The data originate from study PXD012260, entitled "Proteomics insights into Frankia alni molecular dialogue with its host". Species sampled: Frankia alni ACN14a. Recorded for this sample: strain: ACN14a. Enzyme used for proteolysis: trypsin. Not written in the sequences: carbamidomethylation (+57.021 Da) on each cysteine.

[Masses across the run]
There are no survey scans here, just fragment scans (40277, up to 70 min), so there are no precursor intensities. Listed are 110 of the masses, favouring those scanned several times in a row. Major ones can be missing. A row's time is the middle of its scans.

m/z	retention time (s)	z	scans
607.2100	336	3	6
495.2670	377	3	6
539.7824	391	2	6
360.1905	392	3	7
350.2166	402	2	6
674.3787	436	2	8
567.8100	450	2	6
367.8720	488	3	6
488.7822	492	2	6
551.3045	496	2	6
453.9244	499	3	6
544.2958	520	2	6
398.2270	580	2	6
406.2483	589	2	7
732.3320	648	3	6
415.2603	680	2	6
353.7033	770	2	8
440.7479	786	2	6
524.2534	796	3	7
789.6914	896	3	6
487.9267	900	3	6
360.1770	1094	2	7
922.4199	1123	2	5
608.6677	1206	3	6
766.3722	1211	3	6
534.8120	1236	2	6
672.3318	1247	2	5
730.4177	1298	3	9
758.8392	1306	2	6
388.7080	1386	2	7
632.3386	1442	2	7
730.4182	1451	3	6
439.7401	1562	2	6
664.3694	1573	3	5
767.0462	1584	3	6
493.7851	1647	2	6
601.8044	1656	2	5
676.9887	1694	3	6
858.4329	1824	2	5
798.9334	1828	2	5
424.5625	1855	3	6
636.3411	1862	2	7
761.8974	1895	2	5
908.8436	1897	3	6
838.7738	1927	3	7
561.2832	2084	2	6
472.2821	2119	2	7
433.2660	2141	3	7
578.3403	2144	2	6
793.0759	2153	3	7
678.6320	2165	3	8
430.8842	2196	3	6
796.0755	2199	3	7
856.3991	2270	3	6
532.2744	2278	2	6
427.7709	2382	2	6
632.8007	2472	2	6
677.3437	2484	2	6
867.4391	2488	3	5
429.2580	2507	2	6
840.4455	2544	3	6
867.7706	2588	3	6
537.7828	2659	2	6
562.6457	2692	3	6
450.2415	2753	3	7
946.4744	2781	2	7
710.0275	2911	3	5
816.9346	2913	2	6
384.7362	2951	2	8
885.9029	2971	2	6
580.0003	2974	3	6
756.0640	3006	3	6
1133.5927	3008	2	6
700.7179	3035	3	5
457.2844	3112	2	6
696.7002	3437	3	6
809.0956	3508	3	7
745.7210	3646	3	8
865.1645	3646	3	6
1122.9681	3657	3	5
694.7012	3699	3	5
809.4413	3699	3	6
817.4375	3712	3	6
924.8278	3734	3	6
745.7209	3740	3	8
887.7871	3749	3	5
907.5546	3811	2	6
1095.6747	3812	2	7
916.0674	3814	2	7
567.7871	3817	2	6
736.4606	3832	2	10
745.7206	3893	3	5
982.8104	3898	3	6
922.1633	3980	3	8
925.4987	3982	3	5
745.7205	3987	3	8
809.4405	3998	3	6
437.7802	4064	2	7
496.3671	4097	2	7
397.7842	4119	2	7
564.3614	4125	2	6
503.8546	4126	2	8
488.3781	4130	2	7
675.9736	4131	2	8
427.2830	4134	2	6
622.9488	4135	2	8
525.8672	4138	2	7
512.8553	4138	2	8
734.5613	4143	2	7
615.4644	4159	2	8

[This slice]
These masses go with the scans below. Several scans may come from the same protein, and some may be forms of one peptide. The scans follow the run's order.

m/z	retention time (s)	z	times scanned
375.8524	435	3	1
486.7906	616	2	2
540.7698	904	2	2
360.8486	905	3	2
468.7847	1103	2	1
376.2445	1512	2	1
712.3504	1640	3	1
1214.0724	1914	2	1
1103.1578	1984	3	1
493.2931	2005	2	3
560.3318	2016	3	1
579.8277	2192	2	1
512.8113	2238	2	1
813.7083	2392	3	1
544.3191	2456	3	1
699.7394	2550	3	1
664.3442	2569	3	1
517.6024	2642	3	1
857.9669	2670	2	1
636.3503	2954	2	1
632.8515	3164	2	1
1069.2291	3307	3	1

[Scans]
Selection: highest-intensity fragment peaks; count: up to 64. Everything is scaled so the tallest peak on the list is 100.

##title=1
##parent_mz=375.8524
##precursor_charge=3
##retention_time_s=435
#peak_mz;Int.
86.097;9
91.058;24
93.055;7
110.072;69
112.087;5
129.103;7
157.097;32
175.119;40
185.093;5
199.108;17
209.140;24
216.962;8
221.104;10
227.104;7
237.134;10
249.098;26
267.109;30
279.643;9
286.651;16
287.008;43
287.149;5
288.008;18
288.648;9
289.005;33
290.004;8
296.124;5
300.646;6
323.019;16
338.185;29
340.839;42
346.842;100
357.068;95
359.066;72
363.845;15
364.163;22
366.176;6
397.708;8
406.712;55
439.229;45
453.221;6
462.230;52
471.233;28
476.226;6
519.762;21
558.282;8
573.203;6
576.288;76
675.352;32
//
Suggested sequence: SPEHVHTYR - firm, 99%
Source protein: DNA 3'-5' helicase (FRAAL6703, Q0RB62)
Assignments: y8³⁺ (346.842), y4 (576.288), imm H (110.072), y6²⁺ (406.712), y7-H2O²⁺ (462.230), y3 (439.229), y1 (175.119), y5 (675.352), a2 (157.097), int(EH) (267.109), y2 (338.185), y7²⁺ (471.233), int(EH-H2O) (249.098), int(HV-CO) (209.140), int(PEH) (364.163), y8²⁺ (519.762), int(PE-CO) (199.108), int(HV) (237.134), y4-H2O²⁺ (279.643), y4²⁺ (288.648), y4-H2O (558.282), y6-H2O²⁺ (397.708), int(PE) (227.104), b8²⁺ (476.226), int(EHV) (366.176), b2 (185.093), b3-H2O (296.124), imm R-NH3 (112.087)

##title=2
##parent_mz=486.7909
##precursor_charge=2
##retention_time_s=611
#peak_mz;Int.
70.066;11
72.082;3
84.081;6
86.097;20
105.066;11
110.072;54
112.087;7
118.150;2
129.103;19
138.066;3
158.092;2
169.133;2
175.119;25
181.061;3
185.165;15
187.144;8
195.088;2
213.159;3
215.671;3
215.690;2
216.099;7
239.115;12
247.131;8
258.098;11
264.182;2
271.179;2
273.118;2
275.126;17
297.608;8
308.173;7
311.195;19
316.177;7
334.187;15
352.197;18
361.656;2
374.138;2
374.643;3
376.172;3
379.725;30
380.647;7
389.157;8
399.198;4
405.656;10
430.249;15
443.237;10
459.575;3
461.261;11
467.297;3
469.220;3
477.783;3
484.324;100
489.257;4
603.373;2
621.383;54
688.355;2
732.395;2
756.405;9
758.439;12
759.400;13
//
Suggested sequence: ITHHPVLR - firm, 99%
Source protein: Golgi phosphoprotein 3 (GPP34) (FRAAL4814, Q0RGD3)
Assignments: y4 (484.324), imm H (110.072), y5 (621.383), y6²⁺ (379.725), y1 (175.119), imm L/I (86.097), y5²⁺ (311.195), b3 (352.197), int(HH) (275.126), y7²⁺ (430.249), b3-H2O (334.187), int(VL-CO) (185.165), int(TH) (239.115), y6 (758.439), a4 (461.261), imm P (70.066), a2 (187.144), int(HH-CO) (247.131), imm R-NH3 (112.087), b4 (489.257), int(VL) (213.159), y4-NH3 (467.297), int(THH) (376.172), imm V (72.082), precursor-H2O²⁺ (477.783), y2-NH3 (271.179), y1-NH3 (158.092)

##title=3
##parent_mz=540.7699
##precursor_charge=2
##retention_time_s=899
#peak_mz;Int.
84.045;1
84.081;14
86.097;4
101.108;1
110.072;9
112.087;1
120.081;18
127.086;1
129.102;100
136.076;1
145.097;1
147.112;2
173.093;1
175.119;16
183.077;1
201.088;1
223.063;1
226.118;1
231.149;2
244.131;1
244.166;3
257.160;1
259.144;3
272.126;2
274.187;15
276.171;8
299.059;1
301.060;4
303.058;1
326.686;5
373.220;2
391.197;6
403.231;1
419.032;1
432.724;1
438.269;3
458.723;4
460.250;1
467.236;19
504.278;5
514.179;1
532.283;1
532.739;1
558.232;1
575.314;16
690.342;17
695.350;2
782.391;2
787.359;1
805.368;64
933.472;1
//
Suggested sequence: FKDDATEVR - firm, 99%
Source protein: Translation initiation factor IF-2 (infB, Q0RDS4)
Assignments: y7 (805.368), y8²⁺ (467.236), imm F (120.081), y6 (690.342), y1 (175.119), y5 (575.314), y2 (274.187), imm K-NH3 (84.081), b2 (276.171), b3 (391.197), y4 (504.278), y8-NH3²⁺ (458.723), b2-NH3 (259.144), imm E-H2O (84.045), y3 (403.231), y7-H2O (787.359), imm K (101.108), int(AT) (173.093), y8 (933.472), y4-NH3²⁺ (244.131), int(AT-CO) (145.097), y2-NH3 (257.160), imm R-NH3 (112.087)

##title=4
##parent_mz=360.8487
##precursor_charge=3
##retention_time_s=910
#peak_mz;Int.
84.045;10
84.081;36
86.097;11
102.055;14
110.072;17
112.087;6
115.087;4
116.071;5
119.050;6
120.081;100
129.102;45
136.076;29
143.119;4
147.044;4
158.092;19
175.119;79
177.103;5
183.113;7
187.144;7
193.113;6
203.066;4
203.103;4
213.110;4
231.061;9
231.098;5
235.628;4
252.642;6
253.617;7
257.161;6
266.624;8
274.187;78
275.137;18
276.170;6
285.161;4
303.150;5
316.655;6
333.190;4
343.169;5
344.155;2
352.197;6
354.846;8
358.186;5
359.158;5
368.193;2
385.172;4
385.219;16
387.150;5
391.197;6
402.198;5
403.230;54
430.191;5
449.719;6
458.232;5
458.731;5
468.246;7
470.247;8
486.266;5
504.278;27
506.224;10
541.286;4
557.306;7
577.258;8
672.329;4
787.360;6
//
Same neutral mass as scan 3, in a different charge state and at about the same time. Shared peaks include that scan's b2, b3, y1, y2, y3 and y4.
Suggested sequence: FKDDATEVR - firm, 98%
Source protein: Translation initiation factor IF-2 (infB, Q0RDS4)
Assignments: imm F (120.081), y1 (175.119), y2 (274.187), y3 (403.230), imm K-NH3 (84.081), y4 (504.278), y1-NH3 (158.092), y3-H2O (385.219), imm E (102.055), imm E-H2O (84.045), b4 (506.224), int(DD) (231.061), precursor-H2O³⁺ (354.846), b5 (577.258), y5-H2O (557.306), b4²⁺ (253.617), y2-NH3 (257.161), y7-H2O (787.360), y3-H2O²⁺ (193.113), b3 (391.197), y4²⁺ (252.642), imm R-NH3 (112.087), b2 (276.170), y4-H2O (486.266), int(KDD) (359.158), y8-H2O²⁺ isotope (458.731), y8-H2O²⁺ (458.232), int(TE) (231.098), int(KDDA) (430.191), int(TE-CO) (203.103), y6-H2O (672.329), int(DD-CO) (203.066)

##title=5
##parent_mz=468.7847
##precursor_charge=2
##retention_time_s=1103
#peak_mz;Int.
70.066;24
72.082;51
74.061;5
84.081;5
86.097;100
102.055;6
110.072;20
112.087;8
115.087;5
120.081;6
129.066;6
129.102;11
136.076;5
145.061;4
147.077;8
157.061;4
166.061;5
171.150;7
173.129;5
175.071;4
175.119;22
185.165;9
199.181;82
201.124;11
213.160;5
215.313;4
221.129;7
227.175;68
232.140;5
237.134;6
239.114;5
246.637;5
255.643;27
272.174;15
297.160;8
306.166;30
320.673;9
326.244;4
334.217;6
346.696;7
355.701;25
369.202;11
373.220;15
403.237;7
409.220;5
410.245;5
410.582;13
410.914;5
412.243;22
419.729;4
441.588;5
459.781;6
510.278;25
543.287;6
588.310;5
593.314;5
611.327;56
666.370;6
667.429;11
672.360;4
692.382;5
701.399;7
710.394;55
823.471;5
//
Suggested sequence: LLVTHTPR - firm, 99%
Source protein: SUF system FeS cluster assembly SufBD core domain-containing protein (FRAAL4562, Q0RH30)
Assignments: imm L/I (86.097), a2 (199.181), b2 (227.175), y5 (611.327), y6 (710.394), imm V (72.082), y5²⁺ (306.166), y4²⁺ (255.643), y4 (510.278), y6²⁺ (355.701), imm P (70.066), y1 (175.119), y7²⁺ (412.243), imm H (110.072), y2 (272.174), y3 (373.220), int(VT) (201.124), int(LV-CO) (185.165), y5-H2O²⁺ (297.160), imm R-NH3 (112.087), y7-H2O²⁺ (403.237), y6-H2O²⁺ (346.696), precursor-H2O²⁺ (459.781), int(TH) (239.114), y4-H2O²⁺ (246.637), int(VT-CO) (173.129), y7 (823.471), imm T (74.061), int(LV) (213.160), y6-H2O (692.382), y5-H2O (593.314), b3 (326.244)

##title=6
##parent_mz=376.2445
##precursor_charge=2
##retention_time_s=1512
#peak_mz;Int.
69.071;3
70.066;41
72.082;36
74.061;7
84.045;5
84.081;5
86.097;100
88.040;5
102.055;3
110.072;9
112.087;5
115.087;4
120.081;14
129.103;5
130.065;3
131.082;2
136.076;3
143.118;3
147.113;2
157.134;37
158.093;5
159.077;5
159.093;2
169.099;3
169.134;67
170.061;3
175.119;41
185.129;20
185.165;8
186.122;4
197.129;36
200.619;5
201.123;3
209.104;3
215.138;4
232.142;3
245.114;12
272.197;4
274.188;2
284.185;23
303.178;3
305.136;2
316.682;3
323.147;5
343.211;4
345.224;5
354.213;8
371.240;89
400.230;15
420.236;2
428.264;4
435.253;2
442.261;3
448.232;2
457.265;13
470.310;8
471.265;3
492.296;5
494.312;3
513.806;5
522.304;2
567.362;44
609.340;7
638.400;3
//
Suggested sequence: IAPVPVR - tentative, 50%; else LAPVPVR - tentative, 50%
Source protein: Putative pre-16S rRNA nuclease (FRAAL5251, Q0RF66)
Assignments (top candidate): imm L/I (86.097), y3 (371.240), int(PV-CO) (169.134), y5 (567.362), imm P (70.066), y1 (175.119), a2 (157.134), imm V (72.082), int(PV) (197.129), y5²⁺ (284.185), b2 (185.129), y4 (470.310), y3-NH3 (354.213), y1-NH3 (158.093), imm R-NH3 (112.087), y6 (638.400), int(AP) (169.099), y2 (274.188)

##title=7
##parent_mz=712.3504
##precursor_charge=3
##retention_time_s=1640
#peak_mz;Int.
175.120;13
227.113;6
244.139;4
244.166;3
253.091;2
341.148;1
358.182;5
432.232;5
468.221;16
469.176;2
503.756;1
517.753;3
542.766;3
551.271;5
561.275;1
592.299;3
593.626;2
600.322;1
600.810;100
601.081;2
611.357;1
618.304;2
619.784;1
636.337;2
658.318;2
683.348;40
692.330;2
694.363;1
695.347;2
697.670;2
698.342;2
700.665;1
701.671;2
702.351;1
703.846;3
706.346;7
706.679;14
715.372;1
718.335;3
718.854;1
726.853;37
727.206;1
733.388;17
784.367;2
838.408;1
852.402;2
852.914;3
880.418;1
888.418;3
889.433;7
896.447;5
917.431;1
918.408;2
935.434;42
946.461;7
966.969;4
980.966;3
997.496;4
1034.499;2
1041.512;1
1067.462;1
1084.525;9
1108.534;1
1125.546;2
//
Suggested sequence: SRNPLDHDVPTGREEAWR - firm, 99%
Source protein: SUF system FeS cluster assembly SufBD core domain-containing protein (FRAAL4562, Q0RH30)
Assignments: y10²⁺ (600.810), b8 (935.434), b6 (683.348), y12²⁺ (726.853), b8²⁺ (468.221), precursor-NH3³⁺ (706.679), y1 (175.120), y9-NH3 (1084.525), precursor-H2O³⁺ (706.346), y15²⁺ (889.433), y16²⁺ (946.461), b2-NH3 (227.113), b3 (358.182), y9²⁺ (551.271), y3 (432.232), b2 (244.139), b9²⁺ (517.753), b17²⁺ (980.966), y10-NH3²⁺ (592.299), y9-NH3²⁺ (542.766), y12-NH3²⁺ (718.335), y11²⁺ (658.318), y13²⁺ (784.367), b9 (1034.499), b8-NH3 (918.408), b15²⁺ (852.402), int(DH) (253.091), b8-H2O (917.431), y4 (561.275), y15-H2O²⁺ (880.418)

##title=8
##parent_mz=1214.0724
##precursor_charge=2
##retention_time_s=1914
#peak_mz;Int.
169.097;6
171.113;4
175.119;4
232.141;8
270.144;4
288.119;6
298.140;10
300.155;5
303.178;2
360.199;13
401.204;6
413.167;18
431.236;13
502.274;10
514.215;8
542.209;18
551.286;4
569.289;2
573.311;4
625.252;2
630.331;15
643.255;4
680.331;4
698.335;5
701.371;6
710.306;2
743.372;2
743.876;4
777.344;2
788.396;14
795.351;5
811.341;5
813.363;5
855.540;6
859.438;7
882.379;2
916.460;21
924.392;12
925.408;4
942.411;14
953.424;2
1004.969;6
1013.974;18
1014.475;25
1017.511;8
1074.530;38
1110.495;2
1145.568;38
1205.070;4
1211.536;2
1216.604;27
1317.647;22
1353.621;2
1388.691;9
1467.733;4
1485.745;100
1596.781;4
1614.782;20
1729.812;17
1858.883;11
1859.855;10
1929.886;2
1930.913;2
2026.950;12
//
Suggested sequence: LGETPAEDEPATAAGTGASAGAAAGAGR - firm, 99%
Source protein: SUF system FeS cluster assembly SufBD core domain-containing protein (FRAAL4562, Q0RH30)
Assignments: y19 (1485.745), y15 (1145.568), y14 (1074.530), y16 (1216.604), y24²⁺ isotope (1014.475), y17 (1317.647), y12 (916.460), y20 (1614.782), int(PAED) (413.167), int(PAEDE) (542.209), y24²⁺ (1013.974), y21 (1729.812), y8 (630.331), b9 (942.411), y10 (788.396), y5 (431.236), y4 (360.199), y24 (2026.950), b9-H2O (924.392), y6 (502.274), int(PAE) (298.140), y18 (1388.691), y13 (1017.511), y2 (232.141), y11 (859.438), b4 (401.204), y24-H2O²⁺ (1004.969), y9 (701.371), int(PA) (169.097), int(GET) (288.119), b8 (813.363), b7 (698.335), b3 (300.155), b8-H2O (795.351), b7-H2O (680.331), y19-H2O (1467.733), y7 (573.311), y1 (175.119), b6-H2O (551.286), y20-H2O (1596.781), precursor-H2O²⁺ (1205.070), int(TPA) (270.144), b2 (171.113), y19²⁺ isotope (743.876), y19²⁺ (743.372), b11 (1110.495), y23 (1929.886), y3 (303.178), b14 (1353.621), b6 (569.289), b12 (1211.536)

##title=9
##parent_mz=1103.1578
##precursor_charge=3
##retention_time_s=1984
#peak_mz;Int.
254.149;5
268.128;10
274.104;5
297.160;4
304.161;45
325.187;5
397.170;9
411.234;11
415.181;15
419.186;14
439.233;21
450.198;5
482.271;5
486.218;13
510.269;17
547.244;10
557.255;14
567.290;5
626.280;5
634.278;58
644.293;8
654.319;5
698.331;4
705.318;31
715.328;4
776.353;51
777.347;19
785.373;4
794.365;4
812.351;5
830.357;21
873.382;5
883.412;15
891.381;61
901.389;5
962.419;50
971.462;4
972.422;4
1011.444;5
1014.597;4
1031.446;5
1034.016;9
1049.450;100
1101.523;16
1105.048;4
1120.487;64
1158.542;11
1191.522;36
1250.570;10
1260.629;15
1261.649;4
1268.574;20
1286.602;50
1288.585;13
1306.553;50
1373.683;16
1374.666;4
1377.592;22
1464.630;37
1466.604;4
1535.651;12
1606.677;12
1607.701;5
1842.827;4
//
Suggested sequence: GGAPGVAGSTGASSTGAPSTEAASADAASADAASQDER as its M+1 isotope - firm, 99%
Source protein: Putative pre-16S rRNA nuclease (FRAAL5251, Q0RF66)
Assignments: y10 (1049.450), y11 (1120.487), y8 (891.381), y5 (634.278), y7 (776.353), y9 (962.419), b17 (1286.602), y13 (1306.553), y2 (304.161), y15 (1464.630), y12 (1191.522), y6 (705.318), y14 (1377.592), b6 (439.233), b17-H2O (1268.574), b7 (510.269), int(PSTE) (415.181), y3 (419.186), int(PSTEAA) (557.255), int(PSTEA) (486.218), y16 (1535.651), y17 (1606.677), a6 (411.234), b15 (1158.542), y4 (547.244), int(APGV) (325.187), b9 (654.319), int(PGV) (254.149), b8 (567.290), y10-H2O (1031.446), int(SAD) (274.104), y8-H2O (873.382), a7 (482.271), b23 (1842.827)

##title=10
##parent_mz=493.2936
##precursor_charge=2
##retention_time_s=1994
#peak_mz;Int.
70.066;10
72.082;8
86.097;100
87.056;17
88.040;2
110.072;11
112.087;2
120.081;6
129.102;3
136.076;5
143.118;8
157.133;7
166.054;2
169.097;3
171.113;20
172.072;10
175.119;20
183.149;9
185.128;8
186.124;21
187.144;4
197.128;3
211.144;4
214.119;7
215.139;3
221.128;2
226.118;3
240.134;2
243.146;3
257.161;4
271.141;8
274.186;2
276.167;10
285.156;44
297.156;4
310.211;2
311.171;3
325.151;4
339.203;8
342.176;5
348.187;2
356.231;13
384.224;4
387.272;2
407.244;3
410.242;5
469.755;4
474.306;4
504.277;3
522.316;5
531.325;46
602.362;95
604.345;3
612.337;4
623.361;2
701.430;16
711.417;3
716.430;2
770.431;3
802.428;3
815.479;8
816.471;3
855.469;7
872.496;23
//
Suggested sequence: IGNVAGSLVR - firm, 99%
Source protein: Translation initiation factor IF-2 (infB, Q0RDS4)
Assignments: imm L/I (86.097), y6 (602.362), y5 (531.325), b3 (285.156), y9 (872.496), int(NV-CO) (186.124), y1 (175.119), b2 (171.113), imm N (87.056), y7 (701.430), a4 (356.231), int(GN) (172.072), a2 (143.118), imm V (72.082), y8 (815.479), int(GNV) (271.141), y9-NH3 (855.469), int(NV) (214.119), int(GNVA) (342.176), a3 (257.161), y4 (474.306), b4 (384.224), y2 (274.186), y3 (387.272), imm R-NH3 (112.087)

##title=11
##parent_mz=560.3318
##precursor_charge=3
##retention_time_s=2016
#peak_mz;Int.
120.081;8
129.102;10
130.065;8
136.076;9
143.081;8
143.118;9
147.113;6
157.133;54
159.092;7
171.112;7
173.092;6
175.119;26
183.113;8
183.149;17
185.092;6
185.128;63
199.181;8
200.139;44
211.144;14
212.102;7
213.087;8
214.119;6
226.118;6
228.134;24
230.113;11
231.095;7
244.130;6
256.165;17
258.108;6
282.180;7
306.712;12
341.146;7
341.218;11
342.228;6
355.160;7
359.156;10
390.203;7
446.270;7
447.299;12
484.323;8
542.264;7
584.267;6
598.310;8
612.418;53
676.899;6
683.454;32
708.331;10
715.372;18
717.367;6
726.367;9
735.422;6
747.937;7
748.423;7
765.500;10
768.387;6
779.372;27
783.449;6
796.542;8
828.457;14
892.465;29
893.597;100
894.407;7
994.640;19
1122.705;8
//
Suggested sequence: IAAATEQTPIAPIVRK - firm, 99%
Source protein: Golgi phosphoprotein 3 (GPP34) (FRAAL4814, Q0RGD3)
Assignments: y8 (893.597), b2 (185.128), a2 (157.133), y5 (612.418), y6 (683.454), y9 (994.640), int(PI-CO) (183.149), b3 (256.165), int(PI) (211.144), y8²⁺ (447.299), y5²⁺ (306.712), int(QT) (230.113), y1-H2O (129.102), int(TEQ) (359.156), int(AA) (143.081), y10 (1122.705), y7 (796.542), int(TEQ-H2O) (341.146), int(QT-H2O) (212.102), y14²⁺ (747.937), int(PIA) (282.180), b8-H2O (768.387), y12²⁺ (676.899), int(AAT) (244.130), y1 (147.113), int(AAT-H2O) (226.118), y15²⁺ (783.449), int(AT) (173.092), int(AAA) (214.119), y6²⁺ (342.228), int(EQ) (258.108)
Probable second peptide in the scan: NLLAM(ox)DATVR/2 at m/z 560.30, with y1 (175.119), b2 (228.134), b3 (341.218), y4 (446.270), y6 (708.331), y7 (779.372)

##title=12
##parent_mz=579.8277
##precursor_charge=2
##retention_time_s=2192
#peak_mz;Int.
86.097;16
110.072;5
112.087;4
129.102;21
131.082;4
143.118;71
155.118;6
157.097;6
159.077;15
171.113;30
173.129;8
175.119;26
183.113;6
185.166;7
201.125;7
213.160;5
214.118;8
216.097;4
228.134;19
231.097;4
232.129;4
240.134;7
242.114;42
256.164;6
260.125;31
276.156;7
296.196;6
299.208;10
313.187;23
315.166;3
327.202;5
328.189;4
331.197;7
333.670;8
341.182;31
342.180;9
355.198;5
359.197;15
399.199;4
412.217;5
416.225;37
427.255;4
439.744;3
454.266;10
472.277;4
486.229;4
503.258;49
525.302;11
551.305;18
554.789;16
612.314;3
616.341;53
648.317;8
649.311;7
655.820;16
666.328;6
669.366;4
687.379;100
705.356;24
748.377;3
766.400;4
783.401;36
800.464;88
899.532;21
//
Suggested sequence: TGTVLALSGPSR - firm, 99%
Source protein: Golgi phosphoprotein 3 (GPP34) (FRAAL4814, Q0RGD3)
Assignments: y7 (687.379), y6 (616.341), y5 (503.258), b3-H2O (242.114), y4 (416.225), b4-H2O (341.182), b3 (260.125), y1 (175.119), y9 (899.532), imm L/I (86.097), b4 (359.197), b2 (159.077), b6-H2O (525.302), b5-H2O (454.266), y3-NH3 (342.180), int(TV-CO) (173.129), a4 (331.197), int(TV) (201.125), int(VL-CO) (185.166), int(TV-H2O) (183.113), int(VL) (213.160), int(LSGP) (355.198), y4-NH3 (399.199), y7-H2O (669.366), y5-NH3 (486.229), a3 (232.129), b5 (472.277), a2 (131.082), imm R-NH3 (112.087)

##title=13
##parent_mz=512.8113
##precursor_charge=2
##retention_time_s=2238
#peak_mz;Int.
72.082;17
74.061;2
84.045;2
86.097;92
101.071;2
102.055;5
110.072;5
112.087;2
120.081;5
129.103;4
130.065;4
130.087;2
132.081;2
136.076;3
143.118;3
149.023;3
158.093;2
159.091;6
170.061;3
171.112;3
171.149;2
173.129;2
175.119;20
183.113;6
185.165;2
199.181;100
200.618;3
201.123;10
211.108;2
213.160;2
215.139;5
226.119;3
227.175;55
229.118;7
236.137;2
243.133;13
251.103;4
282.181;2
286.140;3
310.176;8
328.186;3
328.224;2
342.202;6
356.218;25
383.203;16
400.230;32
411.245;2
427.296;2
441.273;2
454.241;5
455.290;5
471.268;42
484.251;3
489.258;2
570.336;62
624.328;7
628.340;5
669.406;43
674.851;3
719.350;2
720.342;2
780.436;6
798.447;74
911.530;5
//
Suggested sequence: LLEVVAPQR - firm, 99%
Source protein: Golgi phosphoprotein 3 (GPP34) (FRAAL4814, Q0RGD3)
Assignments: a2 (199.181), imm L/I (86.097), y7 (798.447), y5 (570.336), b2 (227.175), y6 (669.406), y4 (471.268), y3 (400.230), b3 (356.218), y1 (175.119), imm V (72.082), y3-NH3 (383.203), int(LE) (243.133), int(EV-CO) (201.123), int(EVV-H2O) (310.176), int(EV) (229.118), y7-H2O (780.436), int(LEV) (342.202), y8 (911.530), int(LE-CO) (215.139), y4-NH3 (454.241), imm E (102.055), b4 (455.290), int(PQ) (226.119), int(VA-CO) (143.118), int(VA) (171.112), int(EVV) (328.186), imm Q (101.071), imm R-NH3 (112.087), int(EV-H2O) (211.108), imm E-H2O (84.045), y1-NH3 (158.093), a3 (328.224), y4²⁺ (236.137), int(LEVV) (441.273)

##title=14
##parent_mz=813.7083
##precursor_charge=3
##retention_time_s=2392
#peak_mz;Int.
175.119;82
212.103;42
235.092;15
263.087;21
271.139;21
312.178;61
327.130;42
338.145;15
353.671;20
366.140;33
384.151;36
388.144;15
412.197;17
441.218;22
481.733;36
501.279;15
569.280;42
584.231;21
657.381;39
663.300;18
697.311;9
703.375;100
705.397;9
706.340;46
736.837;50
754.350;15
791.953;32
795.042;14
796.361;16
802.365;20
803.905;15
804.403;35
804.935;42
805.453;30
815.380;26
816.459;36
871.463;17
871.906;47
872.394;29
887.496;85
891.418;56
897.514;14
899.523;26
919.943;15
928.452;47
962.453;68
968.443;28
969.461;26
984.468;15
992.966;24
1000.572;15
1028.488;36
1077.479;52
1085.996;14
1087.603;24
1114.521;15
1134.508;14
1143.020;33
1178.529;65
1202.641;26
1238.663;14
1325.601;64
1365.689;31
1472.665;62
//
Suggested sequence: GPGGDAELNGVFFTDAGQHQEHR - firm, 99%
Source protein: SUF system FeS cluster assembly SufBD core domain-containing protein (FRAAL4562, Q0RH30)
Assignments: y1 (175.119), y8 (962.453), y10 (1178.529), y11 (1325.601), y12 (1472.665), y2 (312.178), y7 (891.418), y9 (1077.479), y12²⁺ (736.837), y15²⁺ (871.906), y16²⁺ (928.452), y5 (706.340), int(PGGD) (327.130), b3 (212.103), y4 (569.280), y8²⁺ (481.733), y18²⁺ (1028.488), b5 (384.151), y21²⁺ (1143.020), b5-H2O (366.140), y17²⁺ (992.966), y3 (441.218), b7 (584.231), int(NGV) (271.139), y5²⁺ (353.671), y11²⁺ (663.300), b12 (1114.521), y16-NH3²⁺ (919.943), y19²⁺ (1085.996), y21-NH3²⁺ (1134.508), b8 (697.311)

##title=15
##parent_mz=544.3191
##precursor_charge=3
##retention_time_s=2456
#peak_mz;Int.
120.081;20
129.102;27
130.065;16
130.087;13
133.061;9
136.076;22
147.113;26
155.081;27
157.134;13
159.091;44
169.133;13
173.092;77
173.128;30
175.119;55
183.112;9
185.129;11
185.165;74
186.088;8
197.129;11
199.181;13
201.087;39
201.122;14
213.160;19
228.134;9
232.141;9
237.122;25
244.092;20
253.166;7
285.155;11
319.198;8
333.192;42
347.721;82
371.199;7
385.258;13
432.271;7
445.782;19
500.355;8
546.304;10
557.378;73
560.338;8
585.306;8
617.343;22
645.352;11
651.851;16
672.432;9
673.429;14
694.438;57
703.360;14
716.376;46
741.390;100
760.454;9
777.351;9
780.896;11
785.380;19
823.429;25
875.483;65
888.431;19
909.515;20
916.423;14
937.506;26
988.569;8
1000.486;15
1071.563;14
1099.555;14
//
Suggested sequence: LRLENDPVHGLVLR - good, 90%
Source protein: DNA 3'-5' helicase (FRAAL6703, Q0RB62)
Assignments: b6 (741.390), y6²⁺ (347.721), y5 (557.378), y6 (694.438), y1 (175.119), b8 (937.506), a8 (909.515), y8²⁺ (445.782), y4 (500.355), b2-NH3 (253.166), b6²⁺ (371.199)
Probable second peptide in the scan: AEEVRAEMVANVWK/3 at m/z 544.61, with y1 (147.113), b2 (201.087), y2 (333.192), y4 (546.304), y5 (617.343), b7 (785.380), b8 (916.423)

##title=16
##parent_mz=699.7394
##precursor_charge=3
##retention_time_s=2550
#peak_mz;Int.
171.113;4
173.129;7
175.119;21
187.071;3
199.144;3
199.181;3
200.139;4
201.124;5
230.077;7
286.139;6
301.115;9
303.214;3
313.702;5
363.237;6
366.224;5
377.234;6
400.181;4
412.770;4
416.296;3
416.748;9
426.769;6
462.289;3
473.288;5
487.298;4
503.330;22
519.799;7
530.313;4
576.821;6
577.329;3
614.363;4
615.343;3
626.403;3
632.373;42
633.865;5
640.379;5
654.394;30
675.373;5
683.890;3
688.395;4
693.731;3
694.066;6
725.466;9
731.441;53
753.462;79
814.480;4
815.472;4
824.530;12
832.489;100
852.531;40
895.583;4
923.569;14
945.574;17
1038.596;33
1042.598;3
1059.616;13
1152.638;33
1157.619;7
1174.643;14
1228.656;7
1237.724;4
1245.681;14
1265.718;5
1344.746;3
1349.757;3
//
Suggested sequence: LIRDGVVVADNLTVESLKR - firm, 99%
Source protein: Translation initiation factor IF-2 (infB, Q0RDS4)
Assignments: y7 (832.489), b7 (753.462), y6 (731.441), y5 (632.373), b8 (852.531), b11 (1152.638), b10 (1038.596), b6 (654.394), y4 (503.330), y1 (175.119), y8 (945.574), y10 (1174.643), b9 (923.569), y11 (1245.681), y9 (1059.616), a7 (725.466), y7²⁺ (416.748), int(ADN) (301.115), b10²⁺ (519.799), y11-NH3 (1228.656), int(TV-CO) (173.129), int(DN) (230.077), y10-NH3 (1157.619), b8²⁺ (426.769), int(VAD) (286.139), b7²⁺ (377.234), precursor-NH3³⁺ (694.066), b11²⁺ (576.821), b13-NH3²⁺ (675.373), b12 (1265.718), y6²⁺ (366.224), int(TV) (201.124), y8²⁺ (473.288), y3-NH3²⁺ (200.139), y7-H2O (814.480), a12 (1237.724), int(VA) (171.113), int(VADN) (400.181), y5-H2O (614.363), y9²⁺ (530.313), a6 (626.403), precursor-H2O³⁺ (693.731), int(AD) (187.071), y5-NH3 (615.343), y2 (303.214), int(VV) (199.144), a2 (199.181), y3 (416.296), y12 (1344.746), b13²⁺ (683.890), b9²⁺ (462.289), y9-NH3 (1042.598)

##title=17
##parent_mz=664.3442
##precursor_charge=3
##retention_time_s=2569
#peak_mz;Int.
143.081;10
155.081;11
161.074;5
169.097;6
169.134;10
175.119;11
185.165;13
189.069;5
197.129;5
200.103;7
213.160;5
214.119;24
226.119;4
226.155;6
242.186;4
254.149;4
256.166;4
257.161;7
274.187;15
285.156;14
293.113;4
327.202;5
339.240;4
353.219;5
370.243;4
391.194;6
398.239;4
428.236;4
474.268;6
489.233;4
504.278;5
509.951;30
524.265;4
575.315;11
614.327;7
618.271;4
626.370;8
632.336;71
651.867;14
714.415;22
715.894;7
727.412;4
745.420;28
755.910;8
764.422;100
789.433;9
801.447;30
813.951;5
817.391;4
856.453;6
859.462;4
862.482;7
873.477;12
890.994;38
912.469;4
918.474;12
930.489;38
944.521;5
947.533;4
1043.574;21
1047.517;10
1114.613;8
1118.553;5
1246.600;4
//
Suggested sequence: GMLKPVYEEAQLGTAEVR - firm, 99%
Source protein: Translation initiation factor IF-2 (infB, Q0RDS4)
Assignments: y6 (632.336), y7 (745.420), y2 (274.187), b8 (918.474), y8 (873.477), y1 (175.119), y5 (575.315), b9 (1047.517), b7 (789.433), b6 (626.370), y6-H2O (614.327), y2-NH3 (257.161), y4 (474.268), y8-NH3 (856.453), b10 (1118.553), b2 (189.069), a2 (161.074), y9 (944.521), int(PVYE) (489.233), int(LKP) (339.240), y8-H2O²⁺ (428.236), b9²⁺ (524.265), y7-H2O (727.412)

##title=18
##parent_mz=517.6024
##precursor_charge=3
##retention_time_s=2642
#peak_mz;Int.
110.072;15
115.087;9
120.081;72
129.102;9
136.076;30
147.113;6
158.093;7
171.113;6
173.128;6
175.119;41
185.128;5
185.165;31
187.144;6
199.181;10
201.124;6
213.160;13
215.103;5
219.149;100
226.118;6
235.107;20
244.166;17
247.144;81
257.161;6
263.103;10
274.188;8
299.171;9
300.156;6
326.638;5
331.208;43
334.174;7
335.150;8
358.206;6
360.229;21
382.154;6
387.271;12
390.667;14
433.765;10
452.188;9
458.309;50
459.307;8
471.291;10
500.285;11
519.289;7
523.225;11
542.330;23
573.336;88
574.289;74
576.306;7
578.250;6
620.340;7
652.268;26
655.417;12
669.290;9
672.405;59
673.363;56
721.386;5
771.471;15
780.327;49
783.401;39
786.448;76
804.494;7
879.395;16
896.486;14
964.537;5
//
Suggested sequence: AAGHDAEQVVDALVR - firm, 99%
Source protein: DNA 3'-5' helicase (FRAAL6703, Q0RB62)
Assignments: y5 (573.336), y6 (672.405), y4 (458.309), b8 (780.327), y1 (175.119), b7 (652.268), b9 (879.395), y7 (771.471), imm H (110.072), b8²⁺ (390.667), y3 (387.271), b6 (523.225), b5 (452.188), a2 (115.087), y2 (274.188), y1-NH3 (158.093), y2-NH3 (257.161), b8-NH3²⁺ (382.154), int(DAL) (300.156), b7²⁺ (326.638)

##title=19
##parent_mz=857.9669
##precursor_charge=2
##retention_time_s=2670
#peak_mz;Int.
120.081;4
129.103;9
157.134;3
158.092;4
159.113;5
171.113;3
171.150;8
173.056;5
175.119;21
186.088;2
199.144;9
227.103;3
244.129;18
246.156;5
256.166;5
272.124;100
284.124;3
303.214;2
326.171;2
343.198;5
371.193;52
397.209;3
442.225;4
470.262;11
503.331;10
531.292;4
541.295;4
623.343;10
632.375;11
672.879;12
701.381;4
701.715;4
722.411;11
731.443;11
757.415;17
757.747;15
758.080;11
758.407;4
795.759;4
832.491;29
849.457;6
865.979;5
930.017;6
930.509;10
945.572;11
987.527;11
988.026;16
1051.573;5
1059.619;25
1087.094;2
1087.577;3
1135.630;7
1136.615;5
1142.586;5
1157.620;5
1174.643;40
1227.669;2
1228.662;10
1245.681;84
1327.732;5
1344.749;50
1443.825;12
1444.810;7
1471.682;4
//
Relative to scan 16, this peptide measures about 382.28 Da lighter. Shared peaks include scan 16's y5, y6, y7, y8, y9, y10, y11 and y12. Shifted by that mass: scan 16's b6 to 272.124 (b3 here), b7 to 371.193 (b4 here), b8 to 470.262 (b5 here), b9 to 541.295 (b6 here).
Suggested sequence: DGVVVADNLTVESLKR - firm, 99%
Source protein: Translation initiation factor IF-2 (infB, Q0RDS4)
Assignments: b3 (272.124), y11 (1245.681), b4 (371.193), y12 (1344.749), y10 (1174.643), y7 (832.491), y9 (1059.619), y1 (175.119), a3 (244.129), y12²⁺ (672.879), y13 (1443.825), y8 (945.572), b5 (470.262), y6 (731.443), y5 (632.375), y13²⁺ (722.411), y11²⁺ (623.343), y4 (503.331), y11-NH3 (1228.662), int(VV) (199.144), int(VV-CO) (171.150), precursor-NH3²⁺ (849.457), y12-NH3 (1327.732), int(GVV) (256.166), b2 (173.056), a4 (343.198), y10-NH3 (1157.620), b6 (541.295), y1-NH3 (158.092), int(VA) (171.113), y11-H2O (1227.669), y2 (303.214)

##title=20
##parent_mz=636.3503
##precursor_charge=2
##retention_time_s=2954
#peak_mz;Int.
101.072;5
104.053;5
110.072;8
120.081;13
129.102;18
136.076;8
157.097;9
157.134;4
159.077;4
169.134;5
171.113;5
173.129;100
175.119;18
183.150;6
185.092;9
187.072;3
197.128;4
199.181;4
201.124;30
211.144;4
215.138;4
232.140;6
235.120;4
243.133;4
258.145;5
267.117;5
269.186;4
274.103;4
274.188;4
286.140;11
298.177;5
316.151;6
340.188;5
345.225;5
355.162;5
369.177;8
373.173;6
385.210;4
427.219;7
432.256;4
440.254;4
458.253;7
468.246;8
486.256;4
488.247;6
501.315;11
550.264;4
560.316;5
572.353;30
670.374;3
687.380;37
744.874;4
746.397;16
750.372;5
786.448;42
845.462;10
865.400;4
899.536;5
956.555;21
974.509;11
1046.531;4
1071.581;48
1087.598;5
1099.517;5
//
Suggested sequence: TVDGLVDAGVLGR - firm, 99%
Source protein: Golgi phosphoprotein 3 (GPP34) (FRAAL4814, Q0RGD3)
Assignments: a2 (173.129), y11 (1071.581), y8 (786.448), y7 (687.380), y6 (572.353), b2 (201.124), y10 (956.555), y1 (175.119), int(GV-CO) (129.102), y5 (501.315), int(DGL) (286.140), int(GV) (157.097), b5-H2O (468.246), y2 (232.140), b4 (373.173), b3 (316.151), y3 (345.225), int(GL) (171.113), b4-H2O (355.162), y9 (899.536), b5 (486.256), int(DA-CO) (159.077), y8-NH3²⁺ (385.210), int(DA) (187.072)

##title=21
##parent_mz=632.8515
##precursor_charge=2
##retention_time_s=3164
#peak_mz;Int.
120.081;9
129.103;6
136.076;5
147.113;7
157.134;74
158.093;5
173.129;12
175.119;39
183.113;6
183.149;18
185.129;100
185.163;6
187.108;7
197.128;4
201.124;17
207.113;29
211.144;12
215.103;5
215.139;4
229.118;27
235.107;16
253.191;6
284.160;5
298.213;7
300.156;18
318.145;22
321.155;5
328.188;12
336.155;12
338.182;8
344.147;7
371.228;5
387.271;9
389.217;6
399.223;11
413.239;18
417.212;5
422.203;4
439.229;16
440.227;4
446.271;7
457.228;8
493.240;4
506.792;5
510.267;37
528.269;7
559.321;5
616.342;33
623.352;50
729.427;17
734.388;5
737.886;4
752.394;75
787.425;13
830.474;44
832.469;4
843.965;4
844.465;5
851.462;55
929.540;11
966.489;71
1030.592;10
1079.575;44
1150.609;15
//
Suggested sequence: SFTVTLGGDLVR - firm, 98%
Source protein: SUF system FeS cluster assembly SufBD core domain-containing protein (FRAAL4562, Q0RH30)
Assignments: y8 (830.474), y1 (175.119), y6 (616.342), a2 (207.113), b3-H2O (318.145), y7 (729.427), b2 (235.107), int(DLV) (328.188), b3 (336.155), y9 (929.540), y10 (1030.592), y3 (387.271), imm F (120.081), y5 (559.321), y10-H2O²⁺ (506.792), b4-H2O (417.212), int(VTLG) (371.228), y1-NH3 (158.093)
Probable second peptide in the scan: LALDVEIATYR/2 at m/z 632.35, with b2 (185.129), b3 (298.213), y2 (338.182), b4 (413.239), y3 (439.229), y4 (510.267), y5 (623.352), y6 (752.394), y7 (851.462), y8 (966.489), y9 (1079.575), y10 (1150.609)

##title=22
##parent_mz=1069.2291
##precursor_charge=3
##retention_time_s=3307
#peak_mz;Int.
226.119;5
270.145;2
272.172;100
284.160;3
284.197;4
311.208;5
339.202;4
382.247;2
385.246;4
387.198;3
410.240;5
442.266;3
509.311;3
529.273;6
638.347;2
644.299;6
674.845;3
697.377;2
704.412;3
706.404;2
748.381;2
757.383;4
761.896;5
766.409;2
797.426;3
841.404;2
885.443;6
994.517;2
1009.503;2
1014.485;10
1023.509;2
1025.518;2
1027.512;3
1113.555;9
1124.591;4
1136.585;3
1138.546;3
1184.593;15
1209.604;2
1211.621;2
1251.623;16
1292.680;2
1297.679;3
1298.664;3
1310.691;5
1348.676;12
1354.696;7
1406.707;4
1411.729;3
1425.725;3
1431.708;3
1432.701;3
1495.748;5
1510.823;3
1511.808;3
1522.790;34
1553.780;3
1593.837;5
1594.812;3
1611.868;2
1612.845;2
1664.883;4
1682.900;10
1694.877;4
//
Suggested sequence: GLLTGPDADGKVSVTVTAPAGIAVEQLDAADPR as its M+1 isotope - firm, 99%
Source protein: SUF system FeS cluster assembly SufBD core domain-containing protein (FRAAL4562, Q0RH30)
Assignments: y2 (272.172), y15 (1522.790), y11 (1184.593), b18 (1682.900), y9 (1014.485), y10 (1113.555), y13 (1354.696), y5 (529.273), y8 (885.443), y6 (644.299), int(PAGIA) (410.240), b14 (1310.691), int(PAG) (226.119), y15²⁺ (761.896), y16 (1593.837), b12 (1124.591), int(PAGI) (339.202), b4 (385.246), y17 (1694.877), y7 (757.383), b3 (284.197), b18-H2O (1664.883), y16²⁺ (797.426), y12 (1297.679), int(PAGIAV) (509.311), y14 (1425.725), b16 (1510.823), y3 (387.198), b15 (1411.729), b17-NH3 (1594.812), b5 (442.266), b15-H2O²⁺ (697.377), b13 (1211.621), b14-H2O (1292.680), int(TAP) (270.145), b17 (1611.868), b11 (1025.518)

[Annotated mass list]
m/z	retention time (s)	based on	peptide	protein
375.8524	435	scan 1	SPEHVHTYR	DNA 3'-5' helicase (Q0RB62)
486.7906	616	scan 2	ITHHPVLR	Golgi phosphoprotein 3 (GPP34) (Q0RGD3)
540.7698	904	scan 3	FKDDATEVR	infB
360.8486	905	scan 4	FKDDATEVR	infB
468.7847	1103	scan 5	LLVTHTPR	SUF system FeS cluster assembly SufBD core domain-containing protein (Q0RH30)
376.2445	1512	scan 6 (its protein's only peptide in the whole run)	IAPVPVR (I or L uncertain)	Putative pre-16S rRNA nuclease (Q0RF66) (rests on one peptide)
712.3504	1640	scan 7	SRNPLDHDVPTGREEAWR	SUF system FeS cluster assembly SufBD core domain-containing protein (Q0RH30)
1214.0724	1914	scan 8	LGETPAEDEPATAAGTGASAGAAAGAGR	SUF system FeS cluster assembly SufBD core domain-containing protein (Q0RH30)
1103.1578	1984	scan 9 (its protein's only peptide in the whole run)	GGAPGVAGSTGASSTGAPSTEAASADAASADAASQDER as its M+1 isotope	Putative pre-16S rRNA nuclease (Q0RF66) (rests on one peptide)
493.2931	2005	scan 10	IGNVAGSLVR	infB
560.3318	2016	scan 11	IAAATEQTPIAPIVRK	Golgi phosphoprotein 3 (GPP34) (Q0RGD3)
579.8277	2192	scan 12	TGTVLALSGPSR	Golgi phosphoprotein 3 (GPP34) (Q0RGD3)
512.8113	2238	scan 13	LLEVVAPQR	Golgi phosphoprotein 3 (GPP34) (Q0RGD3)
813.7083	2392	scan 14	GPGGDAELNGVFFTDAGQHQEHR	SUF system FeS cluster assembly SufBD core domain-containing protein (Q0RH30)
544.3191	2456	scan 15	LRLENDPVHGLVLR	DNA 3'-5' helicase (Q0RB62)
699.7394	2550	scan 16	LIRDGVVVADNLTVESLKR	infB
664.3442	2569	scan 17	GMLKPVYEEAQLGTAEVR	infB
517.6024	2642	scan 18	AAGHDAEQVVDALVR	DNA 3'-5' helicase (Q0RB62)
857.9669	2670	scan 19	DGVVVADNLTVESLKR	infB
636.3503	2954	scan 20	TVDGLVDAGVLGR	Golgi phosphoprotein 3 (GPP34) (Q0RGD3)
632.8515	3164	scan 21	SFTVTLGGDLVR	SUF system FeS cluster assembly SufBD core domain-containing protein (Q0RH30)
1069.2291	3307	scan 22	GLLTGPDADGKVSVTVTAPAGIAVEQLDAADPR as its M+1 isotope	SUF system FeS cluster assembly SufBD core domain-containing protein (Q0RH30)

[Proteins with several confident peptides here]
- Scans 1, 15 and 18: 3 peptides of DNA 3'-5' helicase (FRAAL6703, Q0RB62). These scans cover residues 34-42, 53-67 and 91-104 of its 573 residues.
- Scans 2, 11, 12, 13 and 20: 5 peptides of Golgi phosphoprotein 3 (GPP34) (FRAAL4814, Q0RGD3). These scans cover residues 97-109, 119-126, 151-171 and 181-196 of its 220 residues.
- Scans 3, 4, 10, 16, 17 and 19: 5 peptides of Translation initiation factor IF-2 (infB, Q0RDS4). These scans cover residues 916-933, 941-950 and 962-989 of its 1021 residues.
- Scans 5, 7, 8, 14, 21 and 22: 6 peptides of SUF system FeS cluster assembly SufBD core domain-containing protein (FRAAL4562, Q0RH30). These scans cover residues 12-29, 38-70, 197-208, 217-247 and 374-401 of its 404 residues.
- Scans 6 and 9: 2 peptides of Putative pre-16S rRNA nuclease (FRAAL5251, Q0RF66). These scans cover residues 114-120 and 168-205 of its 205 residues.